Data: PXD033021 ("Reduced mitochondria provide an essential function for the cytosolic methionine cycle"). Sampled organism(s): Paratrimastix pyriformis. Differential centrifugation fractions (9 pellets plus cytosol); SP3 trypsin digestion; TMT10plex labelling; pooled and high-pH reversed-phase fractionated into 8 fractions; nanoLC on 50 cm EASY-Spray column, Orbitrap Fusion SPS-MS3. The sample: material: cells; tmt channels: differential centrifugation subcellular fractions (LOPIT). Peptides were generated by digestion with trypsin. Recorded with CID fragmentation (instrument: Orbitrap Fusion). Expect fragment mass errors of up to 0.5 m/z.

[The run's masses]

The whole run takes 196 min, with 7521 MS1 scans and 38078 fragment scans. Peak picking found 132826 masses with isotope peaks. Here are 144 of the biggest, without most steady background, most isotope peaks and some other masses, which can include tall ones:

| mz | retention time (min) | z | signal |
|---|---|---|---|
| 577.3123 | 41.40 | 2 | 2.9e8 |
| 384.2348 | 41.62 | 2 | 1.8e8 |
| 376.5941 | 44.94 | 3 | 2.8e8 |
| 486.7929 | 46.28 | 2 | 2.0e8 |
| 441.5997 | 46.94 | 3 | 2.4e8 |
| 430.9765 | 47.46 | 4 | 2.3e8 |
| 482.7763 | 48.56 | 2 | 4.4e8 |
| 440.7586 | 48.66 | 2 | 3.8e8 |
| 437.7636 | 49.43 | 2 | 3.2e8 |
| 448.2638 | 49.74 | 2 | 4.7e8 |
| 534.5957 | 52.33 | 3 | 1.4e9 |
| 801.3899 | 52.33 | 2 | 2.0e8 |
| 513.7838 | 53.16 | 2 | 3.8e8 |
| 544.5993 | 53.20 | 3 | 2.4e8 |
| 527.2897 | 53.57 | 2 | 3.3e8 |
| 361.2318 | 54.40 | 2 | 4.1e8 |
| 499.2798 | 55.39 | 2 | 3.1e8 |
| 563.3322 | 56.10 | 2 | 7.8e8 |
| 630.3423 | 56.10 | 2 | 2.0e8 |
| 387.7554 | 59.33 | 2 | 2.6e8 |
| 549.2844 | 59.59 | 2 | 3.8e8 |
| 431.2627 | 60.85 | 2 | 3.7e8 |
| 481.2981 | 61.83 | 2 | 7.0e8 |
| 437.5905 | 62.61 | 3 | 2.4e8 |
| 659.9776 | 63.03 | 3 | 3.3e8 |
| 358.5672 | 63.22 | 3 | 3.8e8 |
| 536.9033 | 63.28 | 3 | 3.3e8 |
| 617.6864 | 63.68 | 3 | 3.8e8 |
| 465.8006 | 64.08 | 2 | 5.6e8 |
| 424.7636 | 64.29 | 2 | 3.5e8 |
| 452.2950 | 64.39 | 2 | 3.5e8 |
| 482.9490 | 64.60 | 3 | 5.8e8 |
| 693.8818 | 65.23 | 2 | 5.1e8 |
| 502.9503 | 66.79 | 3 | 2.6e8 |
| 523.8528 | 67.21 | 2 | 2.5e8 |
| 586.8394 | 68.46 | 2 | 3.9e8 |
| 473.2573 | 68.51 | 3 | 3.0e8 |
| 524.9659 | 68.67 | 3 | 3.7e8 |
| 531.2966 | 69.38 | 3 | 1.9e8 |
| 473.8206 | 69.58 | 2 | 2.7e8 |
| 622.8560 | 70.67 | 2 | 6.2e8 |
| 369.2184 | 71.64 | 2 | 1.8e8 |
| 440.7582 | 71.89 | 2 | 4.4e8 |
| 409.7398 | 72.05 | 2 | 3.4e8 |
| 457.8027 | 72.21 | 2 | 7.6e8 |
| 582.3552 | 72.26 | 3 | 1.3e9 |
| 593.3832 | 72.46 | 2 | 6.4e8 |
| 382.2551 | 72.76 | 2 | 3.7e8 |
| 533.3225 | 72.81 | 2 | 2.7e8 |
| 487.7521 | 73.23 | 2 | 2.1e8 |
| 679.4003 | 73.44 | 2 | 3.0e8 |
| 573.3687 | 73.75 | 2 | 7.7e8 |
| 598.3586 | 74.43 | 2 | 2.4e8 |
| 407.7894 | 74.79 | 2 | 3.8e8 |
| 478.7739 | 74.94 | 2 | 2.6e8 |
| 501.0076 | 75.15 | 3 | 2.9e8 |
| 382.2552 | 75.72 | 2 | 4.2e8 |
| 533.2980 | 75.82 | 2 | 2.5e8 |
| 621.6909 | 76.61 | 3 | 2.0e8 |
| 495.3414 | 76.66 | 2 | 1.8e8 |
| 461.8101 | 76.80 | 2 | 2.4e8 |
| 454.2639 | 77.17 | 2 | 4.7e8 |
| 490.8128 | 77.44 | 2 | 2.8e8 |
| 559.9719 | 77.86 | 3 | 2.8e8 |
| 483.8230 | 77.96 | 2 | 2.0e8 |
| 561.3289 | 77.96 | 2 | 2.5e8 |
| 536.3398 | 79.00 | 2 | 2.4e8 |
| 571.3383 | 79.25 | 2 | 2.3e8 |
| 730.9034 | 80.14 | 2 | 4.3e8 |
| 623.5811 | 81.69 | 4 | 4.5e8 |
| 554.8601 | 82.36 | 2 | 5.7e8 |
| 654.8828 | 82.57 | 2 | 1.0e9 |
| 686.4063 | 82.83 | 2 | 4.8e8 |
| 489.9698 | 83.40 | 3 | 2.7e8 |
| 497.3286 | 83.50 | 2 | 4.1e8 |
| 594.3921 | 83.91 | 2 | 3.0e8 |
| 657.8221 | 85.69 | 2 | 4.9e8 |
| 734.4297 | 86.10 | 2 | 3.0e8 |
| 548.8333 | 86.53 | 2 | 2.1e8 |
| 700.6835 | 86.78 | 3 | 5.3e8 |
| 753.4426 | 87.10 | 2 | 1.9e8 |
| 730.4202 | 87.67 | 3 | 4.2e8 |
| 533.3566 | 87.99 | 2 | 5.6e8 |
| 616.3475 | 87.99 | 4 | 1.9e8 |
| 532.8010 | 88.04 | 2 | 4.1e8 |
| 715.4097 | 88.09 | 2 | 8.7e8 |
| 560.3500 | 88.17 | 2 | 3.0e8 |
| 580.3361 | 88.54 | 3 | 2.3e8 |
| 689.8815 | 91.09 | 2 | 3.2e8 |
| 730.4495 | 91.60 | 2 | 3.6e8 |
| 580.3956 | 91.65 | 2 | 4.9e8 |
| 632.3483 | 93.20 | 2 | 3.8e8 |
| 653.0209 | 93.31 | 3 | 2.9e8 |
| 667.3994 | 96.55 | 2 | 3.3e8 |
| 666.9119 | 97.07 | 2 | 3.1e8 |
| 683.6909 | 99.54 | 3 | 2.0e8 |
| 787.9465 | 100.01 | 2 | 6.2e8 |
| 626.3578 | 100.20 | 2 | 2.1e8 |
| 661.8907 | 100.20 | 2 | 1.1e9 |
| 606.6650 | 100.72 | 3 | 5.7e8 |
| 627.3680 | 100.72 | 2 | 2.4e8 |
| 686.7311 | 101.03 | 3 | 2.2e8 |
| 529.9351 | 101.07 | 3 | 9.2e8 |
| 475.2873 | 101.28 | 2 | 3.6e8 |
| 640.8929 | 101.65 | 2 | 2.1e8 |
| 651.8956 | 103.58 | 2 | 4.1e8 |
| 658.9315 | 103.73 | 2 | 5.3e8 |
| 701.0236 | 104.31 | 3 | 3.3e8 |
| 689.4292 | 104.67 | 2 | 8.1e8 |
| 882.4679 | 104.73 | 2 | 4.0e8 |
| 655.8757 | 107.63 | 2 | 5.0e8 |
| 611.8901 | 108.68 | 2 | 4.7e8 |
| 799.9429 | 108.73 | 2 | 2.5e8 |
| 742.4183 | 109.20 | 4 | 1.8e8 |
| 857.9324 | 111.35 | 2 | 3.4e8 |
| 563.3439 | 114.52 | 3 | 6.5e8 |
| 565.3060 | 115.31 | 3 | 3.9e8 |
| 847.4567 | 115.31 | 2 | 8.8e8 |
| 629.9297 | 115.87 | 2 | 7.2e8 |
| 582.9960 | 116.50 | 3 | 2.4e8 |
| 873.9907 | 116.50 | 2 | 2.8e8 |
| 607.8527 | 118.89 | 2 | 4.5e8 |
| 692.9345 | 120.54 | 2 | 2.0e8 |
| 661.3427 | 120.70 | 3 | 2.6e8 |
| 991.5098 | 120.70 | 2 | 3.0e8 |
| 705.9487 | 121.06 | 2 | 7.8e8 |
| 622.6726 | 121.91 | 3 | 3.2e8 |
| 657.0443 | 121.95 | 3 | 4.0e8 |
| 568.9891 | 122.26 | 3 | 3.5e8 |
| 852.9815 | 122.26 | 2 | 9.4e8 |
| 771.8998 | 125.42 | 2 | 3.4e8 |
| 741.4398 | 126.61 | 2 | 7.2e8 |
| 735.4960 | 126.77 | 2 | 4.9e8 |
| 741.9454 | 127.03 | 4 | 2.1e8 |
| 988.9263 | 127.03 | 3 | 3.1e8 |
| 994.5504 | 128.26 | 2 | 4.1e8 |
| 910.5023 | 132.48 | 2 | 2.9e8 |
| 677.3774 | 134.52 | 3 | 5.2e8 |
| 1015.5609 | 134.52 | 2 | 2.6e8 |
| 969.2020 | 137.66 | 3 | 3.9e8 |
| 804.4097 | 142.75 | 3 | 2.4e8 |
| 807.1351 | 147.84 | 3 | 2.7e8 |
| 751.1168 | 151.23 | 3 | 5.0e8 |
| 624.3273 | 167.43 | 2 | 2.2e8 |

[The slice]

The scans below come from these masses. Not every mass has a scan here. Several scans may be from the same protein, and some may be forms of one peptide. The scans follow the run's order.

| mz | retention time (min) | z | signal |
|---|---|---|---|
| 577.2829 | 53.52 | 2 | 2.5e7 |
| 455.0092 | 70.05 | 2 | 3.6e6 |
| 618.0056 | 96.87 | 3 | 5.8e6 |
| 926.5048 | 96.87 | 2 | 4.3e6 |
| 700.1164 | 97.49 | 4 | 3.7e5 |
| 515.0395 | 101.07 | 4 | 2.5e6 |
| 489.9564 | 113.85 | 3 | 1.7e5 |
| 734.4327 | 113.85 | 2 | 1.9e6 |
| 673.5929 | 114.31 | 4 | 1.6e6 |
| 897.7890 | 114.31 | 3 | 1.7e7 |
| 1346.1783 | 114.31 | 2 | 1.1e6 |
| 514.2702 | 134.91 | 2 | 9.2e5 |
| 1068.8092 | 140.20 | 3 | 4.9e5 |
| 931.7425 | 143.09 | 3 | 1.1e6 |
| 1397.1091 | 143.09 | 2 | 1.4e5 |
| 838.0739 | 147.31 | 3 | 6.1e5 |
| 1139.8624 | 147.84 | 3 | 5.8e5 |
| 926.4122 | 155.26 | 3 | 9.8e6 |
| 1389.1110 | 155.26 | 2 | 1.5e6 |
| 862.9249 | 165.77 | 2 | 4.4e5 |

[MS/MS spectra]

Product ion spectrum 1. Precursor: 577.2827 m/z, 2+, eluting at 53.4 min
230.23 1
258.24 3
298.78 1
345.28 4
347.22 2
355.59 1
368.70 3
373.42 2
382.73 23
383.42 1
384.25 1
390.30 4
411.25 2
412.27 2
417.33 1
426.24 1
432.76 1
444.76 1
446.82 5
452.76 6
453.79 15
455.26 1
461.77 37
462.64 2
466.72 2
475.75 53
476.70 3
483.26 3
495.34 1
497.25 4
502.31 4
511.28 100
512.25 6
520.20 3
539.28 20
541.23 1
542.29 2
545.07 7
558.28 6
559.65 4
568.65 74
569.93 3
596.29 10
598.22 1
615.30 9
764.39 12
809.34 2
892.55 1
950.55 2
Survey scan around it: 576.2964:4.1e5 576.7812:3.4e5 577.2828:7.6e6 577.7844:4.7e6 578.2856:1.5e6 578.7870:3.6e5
Proposed peptide: [TMT6plex]-DGHGPAWAN
ID confidence: 99%
From: Pyruvate:ferredoxin oxidoreductase (PAPYR_5359, A0ABQ8UHW7)
Ion assignments:
390.30 y3
558.28 y5
615.30 y6
345.28 b1
539.28 b3
596.29 b4
347.22 b5++
764.39 b6
382.73 b6++
950.55 b7
475.75 b7++
511.28 a3
568.65 prec-H2O++

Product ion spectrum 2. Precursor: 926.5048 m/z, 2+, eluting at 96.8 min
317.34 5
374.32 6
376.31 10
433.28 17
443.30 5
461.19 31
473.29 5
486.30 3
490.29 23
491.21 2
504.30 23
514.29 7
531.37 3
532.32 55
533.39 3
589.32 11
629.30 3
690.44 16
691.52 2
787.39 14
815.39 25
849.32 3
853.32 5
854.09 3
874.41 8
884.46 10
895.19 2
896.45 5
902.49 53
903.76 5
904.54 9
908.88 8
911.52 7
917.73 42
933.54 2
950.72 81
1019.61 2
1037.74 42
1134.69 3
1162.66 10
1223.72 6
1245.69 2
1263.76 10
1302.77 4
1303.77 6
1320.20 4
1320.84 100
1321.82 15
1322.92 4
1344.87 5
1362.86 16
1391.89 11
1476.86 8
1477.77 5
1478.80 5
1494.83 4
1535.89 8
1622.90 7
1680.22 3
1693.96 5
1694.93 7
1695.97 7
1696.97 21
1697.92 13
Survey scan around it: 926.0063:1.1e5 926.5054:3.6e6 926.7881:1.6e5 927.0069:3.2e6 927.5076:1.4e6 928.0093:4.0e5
Proposed peptide: [TMT6plex]-SGSAPWSPYTVNK[TMT6plex]
ID confidence: 99%
From: Pyruvate:ferredoxin oxidoreductase (PAPYR_5359, A0ABQ8UHW7)
Ion assignments:
376.31 y1
490.29 y2
589.32 y3
690.44 y4
950.72 y6
1037.74 y7
1223.72 y8
1320.84 y9
1391.89 y10
1478.80 y11
1535.89 y12
317.34 b1
374.32 b2
461.19 b3
532.32 b4
629.30 b5
815.39 b6
902.49 b7
1162.66 b9
1263.76 b10
1362.86 b11
1476.86 b12
473.29 y2-NH3
933.54 y6-NH3
1019.61 y7-H2O
1302.77 y9-H2O
1303.77 y9-NH3
443.30 b3-H2O
514.29 b4-H2O
884.46 b7-H2O
1245.69 b10-H2O
1344.87 b11-H2O
433.28 a3
504.30 a4
787.39 a6
874.41 a7
1134.69 a9
917.73 prec-H2O++
491.21 y2 isotope
533.39 b4 isotope
691.52 y4 isotope
1321.82 y9 isotope
1477.77 b12 isotope

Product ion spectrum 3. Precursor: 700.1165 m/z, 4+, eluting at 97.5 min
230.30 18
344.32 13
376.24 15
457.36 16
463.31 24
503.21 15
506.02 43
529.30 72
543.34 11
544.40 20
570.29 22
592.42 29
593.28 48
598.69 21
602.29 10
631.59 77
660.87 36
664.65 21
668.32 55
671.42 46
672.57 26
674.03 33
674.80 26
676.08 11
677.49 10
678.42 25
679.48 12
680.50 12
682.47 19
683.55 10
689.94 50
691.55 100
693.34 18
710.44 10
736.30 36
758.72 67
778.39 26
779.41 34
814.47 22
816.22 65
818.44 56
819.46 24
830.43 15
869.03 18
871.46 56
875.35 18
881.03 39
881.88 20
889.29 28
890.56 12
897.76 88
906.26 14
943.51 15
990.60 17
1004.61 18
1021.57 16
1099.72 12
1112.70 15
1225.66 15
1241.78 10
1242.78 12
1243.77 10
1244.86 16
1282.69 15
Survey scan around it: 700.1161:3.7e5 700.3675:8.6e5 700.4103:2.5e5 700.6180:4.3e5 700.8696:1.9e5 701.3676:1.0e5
Proposed peptide: [TMT6plex]-EALQFWYDHK[TMT6plex]DQGEESK[TMT6plex]
ID confidence: 99%
From: Pyruvate:ferredoxin oxidoreductase (PAPYR_5359, A0ABQ8UHW7)
Ion assignments:
376.24 y1
463.31 y2
592.42 y3
778.39 y5
906.26 y6
1021.57 y7
689.94 y8++
758.72 y9++
506.02 y9+++
816.22 y10++
544.40 y10+++
897.76 y11++
990.60 y12++
660.87 y12+++
543.34 b3
671.42 b4
818.44 b5
1004.61 b6
1282.69 b8
710.44 b9++
593.28 b10+++
631.59 b11+++
674.03 b12+++
693.34 b13+++
736.30 b14+++
779.41 b15+++
672.57 b4 isotope
819.46 b5 isotope

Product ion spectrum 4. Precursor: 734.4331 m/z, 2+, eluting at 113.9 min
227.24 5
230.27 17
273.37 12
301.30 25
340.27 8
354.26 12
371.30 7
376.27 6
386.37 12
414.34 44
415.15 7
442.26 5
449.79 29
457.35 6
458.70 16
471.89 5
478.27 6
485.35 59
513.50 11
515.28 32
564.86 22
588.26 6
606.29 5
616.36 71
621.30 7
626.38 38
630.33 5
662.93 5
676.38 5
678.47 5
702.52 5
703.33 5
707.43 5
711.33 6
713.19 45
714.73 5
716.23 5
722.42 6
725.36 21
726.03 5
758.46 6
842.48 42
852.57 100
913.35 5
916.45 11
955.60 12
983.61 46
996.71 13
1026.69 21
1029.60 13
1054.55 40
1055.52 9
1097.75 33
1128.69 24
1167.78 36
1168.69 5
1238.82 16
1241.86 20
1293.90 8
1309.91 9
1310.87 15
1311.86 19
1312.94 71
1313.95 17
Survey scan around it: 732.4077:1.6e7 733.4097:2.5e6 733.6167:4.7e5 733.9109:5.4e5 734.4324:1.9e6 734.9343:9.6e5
Proposed peptide: [TMT6plex]-ALAMPELAAPVR
ID confidence: 99%
From: Pyruvate:ferredoxin oxidoreductase (PAPYR_5359, A0ABQ8UHW7)
Ion assignments:
371.30 y3
442.26 y4
513.50 y5
626.38 y6
852.57 y8
983.61 y9
1054.55 y10
1167.78 y11
301.30 b1
414.34 b2
485.35 b3
616.36 b4
713.19 b5
842.48 b6
955.60 b7
1026.69 b8
1097.75 b9
1293.90 b11
354.26 y3-NH3
273.37 a1
386.37 a2
457.35 a3
725.36 prec-H2O++
415.15 b2 isotope
1055.52 y10 isotope
1168.69 y11 isotope

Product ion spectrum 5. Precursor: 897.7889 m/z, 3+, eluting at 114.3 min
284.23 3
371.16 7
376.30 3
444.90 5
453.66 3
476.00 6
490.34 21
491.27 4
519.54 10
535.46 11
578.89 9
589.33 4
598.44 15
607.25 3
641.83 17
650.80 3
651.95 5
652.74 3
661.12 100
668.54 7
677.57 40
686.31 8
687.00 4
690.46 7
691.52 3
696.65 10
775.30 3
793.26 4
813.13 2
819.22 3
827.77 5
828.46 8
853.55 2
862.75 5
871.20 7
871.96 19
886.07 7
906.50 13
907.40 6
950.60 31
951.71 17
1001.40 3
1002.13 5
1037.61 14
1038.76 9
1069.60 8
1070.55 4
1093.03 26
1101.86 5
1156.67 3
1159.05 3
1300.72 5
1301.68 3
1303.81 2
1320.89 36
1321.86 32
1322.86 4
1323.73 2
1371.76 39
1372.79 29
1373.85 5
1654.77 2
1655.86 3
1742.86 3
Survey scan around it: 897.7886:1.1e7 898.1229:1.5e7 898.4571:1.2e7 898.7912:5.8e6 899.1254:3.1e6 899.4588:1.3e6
Compared with scan 2, the neutral mass is about 839.35 Da heavier. Shared peaks include that scan's y1, y2, y3, y4, y6, y7 and y9. Moved by the same mass: that scan's b1 to 1156.67 (b9 here), b3 to 1300.72 (b11 here), b4 to 1371.76 (b12 here), b6 to 1654.77 (b14 here).
Proposed peptide: [TMT6plex]-ATGC[Carbamidomethyl]SSIYSGSAPWSPYTVNK[TMT6plex]
ID confidence: 99%
From: Pyruvate:ferredoxin oxidoreductase (PAPYR_5359, A0ABQ8UHW7)
Ion assignments:
376.30 y1
490.34 y2
589.33 y3
690.46 y4
853.55 y5
950.60 y6
476.00 y6++
1037.61 y7
519.54 y7++
1320.89 y9
661.12 y9++
696.65 y10++
906.50 b7
1069.60 b8
535.46 b8++
1156.67 b9
578.89 b9++
607.25 b10++
1300.72 b11
650.80 b11++
1371.76 b12
686.31 b12++
1654.77 b14
1303.81 y9-NH3
598.44 b10-H2O++
641.83 b11-H2O++
677.57 b12-H2O++
491.27 y2 isotope
691.52 y4 isotope
907.40 b7 isotope
951.71 y6 isotope
1038.76 y7 isotope
1070.55 b8 isotope
1301.68 b11 isotope
1321.86 y9 isotope
1372.79 b12 isotope
1655.86 b14 isotope

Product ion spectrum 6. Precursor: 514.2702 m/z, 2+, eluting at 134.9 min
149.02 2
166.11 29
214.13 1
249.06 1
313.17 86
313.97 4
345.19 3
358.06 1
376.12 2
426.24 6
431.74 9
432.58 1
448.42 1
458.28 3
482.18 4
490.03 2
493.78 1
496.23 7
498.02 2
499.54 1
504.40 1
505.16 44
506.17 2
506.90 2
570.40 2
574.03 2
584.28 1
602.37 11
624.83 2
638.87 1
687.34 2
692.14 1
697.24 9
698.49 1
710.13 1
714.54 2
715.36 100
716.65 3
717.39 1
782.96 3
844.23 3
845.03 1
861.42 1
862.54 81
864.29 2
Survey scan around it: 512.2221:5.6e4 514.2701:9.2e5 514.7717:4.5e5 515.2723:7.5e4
Proposed peptide: [TMT6plex]-DLGSIFM[Oxidation]
ID confidence: 99%
From: Pyruvate:ferredoxin oxidoreductase (PAPYR_5359, A0ABQ8UHW7)
Ion assignments:
166.11 y1
313.17 y2
426.24 y3
345.19 b1
458.28 b2
602.37 b4
715.36 b5
862.54 b6
505.16 prec-H2O++

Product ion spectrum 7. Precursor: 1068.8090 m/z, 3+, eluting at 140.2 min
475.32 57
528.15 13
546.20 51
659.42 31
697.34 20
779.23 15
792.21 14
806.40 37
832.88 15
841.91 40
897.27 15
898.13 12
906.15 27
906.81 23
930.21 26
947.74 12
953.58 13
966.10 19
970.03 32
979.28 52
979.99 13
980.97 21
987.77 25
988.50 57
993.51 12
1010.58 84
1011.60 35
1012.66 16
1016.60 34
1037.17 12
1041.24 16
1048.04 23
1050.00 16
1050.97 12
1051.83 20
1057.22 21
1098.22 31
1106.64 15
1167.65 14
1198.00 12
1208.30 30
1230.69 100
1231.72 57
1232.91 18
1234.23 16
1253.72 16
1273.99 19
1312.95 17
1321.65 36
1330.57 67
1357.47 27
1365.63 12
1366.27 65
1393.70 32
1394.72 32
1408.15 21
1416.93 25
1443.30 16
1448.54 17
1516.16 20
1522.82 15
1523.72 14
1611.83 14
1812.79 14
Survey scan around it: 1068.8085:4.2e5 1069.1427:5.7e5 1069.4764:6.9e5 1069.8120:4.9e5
Proposed peptide: DGHGPAWANSLFEDNAEYGYGM[Oxidation]FLATAQR
ID confidence: 99%
From: Pyruvate:ferredoxin oxidoreductase (PAPYR_5359, A0ABQ8UHW7)
Ion assignments:
475.32 y4
546.20 y5
659.42 y6
953.58 y8
1010.58 y9
1230.69 y11
1393.70 y12
697.34 y12++
1522.82 y13
1050.00 y18++
1448.54 y26++
1253.72 b12
1611.83 b15
841.91 b16++
906.81 b17++
987.77 b18++
1016.60 b19++
1098.22 b20++
1273.99 b23++
832.88 b16-H2O++
806.40 y7 or b15++
993.51 b10 or y9-NH3
1106.64 b11 or y19++
1365.63 b25++ or b13-NH3
1011.60 y9 isotope
1231.72 y11 isotope
1394.72 y12 isotope
1523.72 y13 isotope

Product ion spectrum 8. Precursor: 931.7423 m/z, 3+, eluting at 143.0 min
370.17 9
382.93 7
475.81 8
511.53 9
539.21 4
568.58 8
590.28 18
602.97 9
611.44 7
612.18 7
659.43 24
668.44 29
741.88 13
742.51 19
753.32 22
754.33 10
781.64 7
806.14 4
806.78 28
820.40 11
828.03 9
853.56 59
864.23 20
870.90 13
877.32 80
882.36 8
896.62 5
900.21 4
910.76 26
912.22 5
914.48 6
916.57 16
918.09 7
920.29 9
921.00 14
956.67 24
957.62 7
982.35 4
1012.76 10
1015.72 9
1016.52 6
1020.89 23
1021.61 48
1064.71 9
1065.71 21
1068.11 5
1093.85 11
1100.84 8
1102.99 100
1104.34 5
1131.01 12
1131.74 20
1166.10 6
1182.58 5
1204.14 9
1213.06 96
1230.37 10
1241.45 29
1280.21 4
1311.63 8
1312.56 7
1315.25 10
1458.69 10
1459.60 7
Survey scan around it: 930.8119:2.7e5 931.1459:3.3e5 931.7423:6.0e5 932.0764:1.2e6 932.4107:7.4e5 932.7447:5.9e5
Relative to scan 1, this peptide measures about 1639.65 Da heavier. The peaks in common include scan 1's b3, b6++ and b7++.
Proposed peptide: [TMT6plex]-DGHGPAWANSLFEDNAEYGYGM[Oxidation]F
ID confidence: 99%
From: Pyruvate:ferredoxin oxidoreductase (PAPYR_5359, A0ABQ8UHW7)
Ion assignments:
370.17 y3
590.28 y5
753.32 y6
882.36 y7
1182.58 y10
1311.63 y11
1458.69 y12
539.21 b3
382.93 b6++
475.81 b7++
1021.61 b8
511.53 b8++
612.18 b10++
668.44 b11++
741.88 b12++
806.78 b13++
921.00 b15++
956.67 b16++
1020.89 b17++
1102.99 b18++
1131.01 b19++
1241.45 b21++
659.43 b11-H2O++
864.23 b14++ or y7-H2O
754.33 y6 isotope
1312.56 y11 isotope
1459.60 y12 isotope

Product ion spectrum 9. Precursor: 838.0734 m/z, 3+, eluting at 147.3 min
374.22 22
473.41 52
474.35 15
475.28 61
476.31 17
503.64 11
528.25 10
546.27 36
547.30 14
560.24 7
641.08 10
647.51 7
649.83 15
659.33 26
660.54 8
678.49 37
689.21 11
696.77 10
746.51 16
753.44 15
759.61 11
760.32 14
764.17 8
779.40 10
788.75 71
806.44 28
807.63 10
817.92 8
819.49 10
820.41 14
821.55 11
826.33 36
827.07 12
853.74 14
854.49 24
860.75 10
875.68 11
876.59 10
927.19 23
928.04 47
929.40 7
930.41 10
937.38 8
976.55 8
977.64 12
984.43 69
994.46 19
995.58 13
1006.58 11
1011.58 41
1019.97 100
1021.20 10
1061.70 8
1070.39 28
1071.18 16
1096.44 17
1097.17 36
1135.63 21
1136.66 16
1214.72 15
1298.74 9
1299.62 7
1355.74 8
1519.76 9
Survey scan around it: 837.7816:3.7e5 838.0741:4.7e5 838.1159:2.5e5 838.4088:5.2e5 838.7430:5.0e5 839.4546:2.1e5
Compared with scan 7, the neutral mass is about 692.21 Da lighter. Shared peaks include scan 7's y4, y5 and y6.
Proposed peptide: [TMT6plex]-SLFEDNAEYGYGMFLATAQR
ID confidence: 99%
From: Pyruvate:ferredoxin oxidoreductase (PAPYR_5359, A0ABQ8UHW7)
Ion assignments:
374.22 y3
475.28 y4
546.27 y5
659.33 y6
806.44 y7
937.38 y8
994.46 y9
1214.72 y11
689.21 y12++
1006.58 b7
1135.63 b8
1298.74 b9
1355.74 b10
678.49 b10++
760.32 b11++
788.75 b12++
853.74 b13++
984.43 b15++
1019.97 b16++
528.25 y5-H2O
976.55 y9-H2O
560.24 b3-NH3
779.40 b12-H2O++
476.31 y4 isotope
547.30 y5 isotope
807.63 y7 isotope
995.58 y9 isotope
1136.66 b8 isotope
1299.62 b9 isotope

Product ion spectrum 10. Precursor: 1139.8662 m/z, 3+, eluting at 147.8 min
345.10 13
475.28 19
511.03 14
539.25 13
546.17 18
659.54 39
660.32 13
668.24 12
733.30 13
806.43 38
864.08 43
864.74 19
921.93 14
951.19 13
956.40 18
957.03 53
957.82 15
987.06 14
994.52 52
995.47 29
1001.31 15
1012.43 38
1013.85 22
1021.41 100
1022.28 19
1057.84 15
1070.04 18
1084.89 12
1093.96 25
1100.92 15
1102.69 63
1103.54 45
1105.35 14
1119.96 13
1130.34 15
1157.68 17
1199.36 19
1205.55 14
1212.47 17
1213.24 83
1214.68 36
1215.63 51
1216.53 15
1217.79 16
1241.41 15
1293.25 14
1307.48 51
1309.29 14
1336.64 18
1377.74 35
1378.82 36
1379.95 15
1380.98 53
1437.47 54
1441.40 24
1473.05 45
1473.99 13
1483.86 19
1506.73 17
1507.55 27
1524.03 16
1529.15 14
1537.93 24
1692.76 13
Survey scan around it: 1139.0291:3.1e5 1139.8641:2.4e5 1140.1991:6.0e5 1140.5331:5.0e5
Against scan 9, the neutral mass is about 905.38 Da heavier. The peaks in common include scan 9's y4, y6, y7, y9 and y11. Shifted by that mass, divided by the ion's charge: scan 9's b12++ to 1241.41 (b21++ here).
Proposed peptide: [TMT6plex]-DGHGPAWANSLFEDNAEYGYGMFLATAQR
ID confidence: 99%
From: Pyruvate:ferredoxin oxidoreductase (PAPYR_5359, A0ABQ8UHW7)
Ion assignments:
475.28 y4
659.54 y6
806.43 y7
994.52 y9
1157.68 y10
1214.68 y11
1377.74 y12
1506.73 y13
1199.36 y21++
345.10 b1
539.25 b3
864.08 b14++
956.40 b16++
1102.69 b18++
1212.47 b20++
1241.41 b21++
1205.55 b10-NH3
1021.41 b17++ or b8
995.47 y9 isotope
1378.82 y12 isotope

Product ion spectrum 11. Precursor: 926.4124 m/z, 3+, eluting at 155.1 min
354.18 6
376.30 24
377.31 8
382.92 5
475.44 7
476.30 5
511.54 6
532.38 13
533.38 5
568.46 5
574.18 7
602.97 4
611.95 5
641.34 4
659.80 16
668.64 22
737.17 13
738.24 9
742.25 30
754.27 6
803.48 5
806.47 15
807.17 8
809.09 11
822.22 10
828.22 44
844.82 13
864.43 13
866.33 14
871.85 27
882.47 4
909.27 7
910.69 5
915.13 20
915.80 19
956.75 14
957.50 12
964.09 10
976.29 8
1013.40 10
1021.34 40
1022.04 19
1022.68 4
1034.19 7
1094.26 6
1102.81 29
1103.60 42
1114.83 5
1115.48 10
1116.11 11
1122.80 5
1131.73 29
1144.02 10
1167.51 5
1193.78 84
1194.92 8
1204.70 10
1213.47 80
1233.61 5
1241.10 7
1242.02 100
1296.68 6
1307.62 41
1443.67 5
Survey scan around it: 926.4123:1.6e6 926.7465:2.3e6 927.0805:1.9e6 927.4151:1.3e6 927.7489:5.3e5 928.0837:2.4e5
Relative to scan 8, the neutral mass is about 15.99 Da lighter. Shared peaks include that scan's b10++, b11++, b12++, b13++, b16++, b18++ and b21++. Moved by the same mass: scan 8's y3 to 354.18, y5 to 574.18, y6 to 737.17, y7 to 866.33.
Proposed peptide: [TMT6plex]-DGHGPAWANSLFEDNAEYGYGMF
ID confidence: 99%
From: Pyruvate:ferredoxin oxidoreductase (PAPYR_5359, A0ABQ8UHW7)
Ion assignments:
354.18 y3
574.18 y5
737.17 y6
866.33 y7
611.95 b10++
668.64 b11++
742.25 b12++
806.47 b13++
956.75 b16++
1102.81 b18++
1241.10 b21++
659.80 b11-NH3++ or b11-H2O++
1021.34 b8 or b17++

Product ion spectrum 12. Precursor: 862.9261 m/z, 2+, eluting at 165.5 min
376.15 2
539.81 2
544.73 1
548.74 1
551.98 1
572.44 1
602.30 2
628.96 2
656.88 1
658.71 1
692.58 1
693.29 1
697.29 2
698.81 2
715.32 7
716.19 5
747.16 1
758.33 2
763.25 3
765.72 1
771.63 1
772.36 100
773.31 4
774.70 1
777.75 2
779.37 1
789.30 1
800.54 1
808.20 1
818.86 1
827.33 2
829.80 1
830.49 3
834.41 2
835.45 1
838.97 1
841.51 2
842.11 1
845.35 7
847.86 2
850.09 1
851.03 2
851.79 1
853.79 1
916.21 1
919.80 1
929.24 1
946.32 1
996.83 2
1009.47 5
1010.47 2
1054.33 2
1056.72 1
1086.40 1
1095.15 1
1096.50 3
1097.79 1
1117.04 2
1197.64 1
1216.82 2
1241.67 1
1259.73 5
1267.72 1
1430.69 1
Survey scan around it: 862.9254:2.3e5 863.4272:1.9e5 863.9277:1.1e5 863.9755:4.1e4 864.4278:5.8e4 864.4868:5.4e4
Proposed peptide: [TMT6plex]-DLGSIFM[Oxidation]SYGNIY
ID confidence: 99%
From: Pyruvate:ferredoxin oxidoreductase (PAPYR_5359, A0ABQ8UHW7)
Ion assignments:
602.30 b4
715.32 b5
1009.47 b7
1096.50 b8
1259.73 b9
845.35 y7-H2O

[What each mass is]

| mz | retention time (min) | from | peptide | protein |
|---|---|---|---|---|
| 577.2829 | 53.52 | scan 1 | [TMT6plex]-DGHGPAWAN | Pyruvate:ferredoxin oxidoreductase (A0ABQ8UHW7) |
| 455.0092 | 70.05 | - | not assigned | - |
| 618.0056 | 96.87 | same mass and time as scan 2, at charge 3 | [TMT6plex]-SGSAPWSPYTVNK[TMT6plex] | Pyruvate:ferredoxin oxidoreductase (A0ABQ8UHW7) |
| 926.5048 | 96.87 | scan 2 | [TMT6plex]-SGSAPWSPYTVNK[TMT6plex] | Pyruvate:ferredoxin oxidoreductase (A0ABQ8UHW7) |
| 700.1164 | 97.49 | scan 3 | [TMT6plex]-EALQFWYDHK[TMT6plex]DQGEESK[TMT6plex] | Pyruvate:ferredoxin oxidoreductase (A0ABQ8UHW7) |
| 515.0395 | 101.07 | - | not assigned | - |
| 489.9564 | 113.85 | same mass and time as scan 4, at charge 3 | [TMT6plex]-ALAMPELAAPVR | Pyruvate:ferredoxin oxidoreductase (A0ABQ8UHW7) |
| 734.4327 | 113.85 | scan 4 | [TMT6plex]-ALAMPELAAPVR | Pyruvate:ferredoxin oxidoreductase (A0ABQ8UHW7) |
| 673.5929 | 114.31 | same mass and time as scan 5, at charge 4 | [TMT6plex]-ATGC[Carbamidomethyl]SSIYSGSAPWSPYTVNK[TMT6plex] | Pyruvate:ferredoxin oxidoreductase (A0ABQ8UHW7) |
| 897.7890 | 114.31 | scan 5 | [TMT6plex]-ATGC[Carbamidomethyl]SSIYSGSAPWSPYTVNK[TMT6plex] | Pyruvate:ferredoxin oxidoreductase (A0ABQ8UHW7) |
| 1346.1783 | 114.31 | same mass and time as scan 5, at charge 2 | [TMT6plex]-ATGC[Carbamidomethyl]SSIYSGSAPWSPYTVNK[TMT6plex] | Pyruvate:ferredoxin oxidoreductase (A0ABQ8UHW7) |
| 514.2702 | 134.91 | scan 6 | [TMT6plex]-DLGSIFM[Oxidation] | Pyruvate:ferredoxin oxidoreductase (A0ABQ8UHW7) |
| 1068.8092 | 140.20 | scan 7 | DGHGPAWANSLFEDNAEYGYGM[Oxidation]FLATAQR | Pyruvate:ferredoxin oxidoreductase (A0ABQ8UHW7) |
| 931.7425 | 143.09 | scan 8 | [TMT6plex]-DGHGPAWANSLFEDNAEYGYGM[Oxidation]F | Pyruvate:ferredoxin oxidoreductase (A0ABQ8UHW7) |
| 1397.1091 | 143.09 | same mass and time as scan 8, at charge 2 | [TMT6plex]-DGHGPAWANSLFEDNAEYGYGM[Oxidation]F | Pyruvate:ferredoxin oxidoreductase (A0ABQ8UHW7) |
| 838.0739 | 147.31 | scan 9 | [TMT6plex]-SLFEDNAEYGYGMFLATAQR | Pyruvate:ferredoxin oxidoreductase (A0ABQ8UHW7) |
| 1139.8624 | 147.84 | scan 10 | [TMT6plex]-DGHGPAWANSLFEDNAEYGYGMFLATAQR | Pyruvate:ferredoxin oxidoreductase (A0ABQ8UHW7) |
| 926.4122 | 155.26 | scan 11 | [TMT6plex]-DGHGPAWANSLFEDNAEYGYGMF | Pyruvate:ferredoxin oxidoreductase (A0ABQ8UHW7) |
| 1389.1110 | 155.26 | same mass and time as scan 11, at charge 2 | [TMT6plex]-DGHGPAWANSLFEDNAEYGYGMF | Pyruvate:ferredoxin oxidoreductase (A0ABQ8UHW7) |
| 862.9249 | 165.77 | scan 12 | [TMT6plex]-DLGSIFM[Oxidation]SYGNIY | Pyruvate:ferredoxin oxidoreductase (A0ABQ8UHW7) |

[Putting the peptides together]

- Scans 1, 2, 3, 4, 5, 6, 7, 8, 9, 10, 11 and 12: 10 peptides of Pyruvate:ferredoxin oxidoreductase (PAPYR_5359, A0ABQ8UHW7). These scans cover residues 843-892, 903-931 and 1032-1044 of its 1200 residues.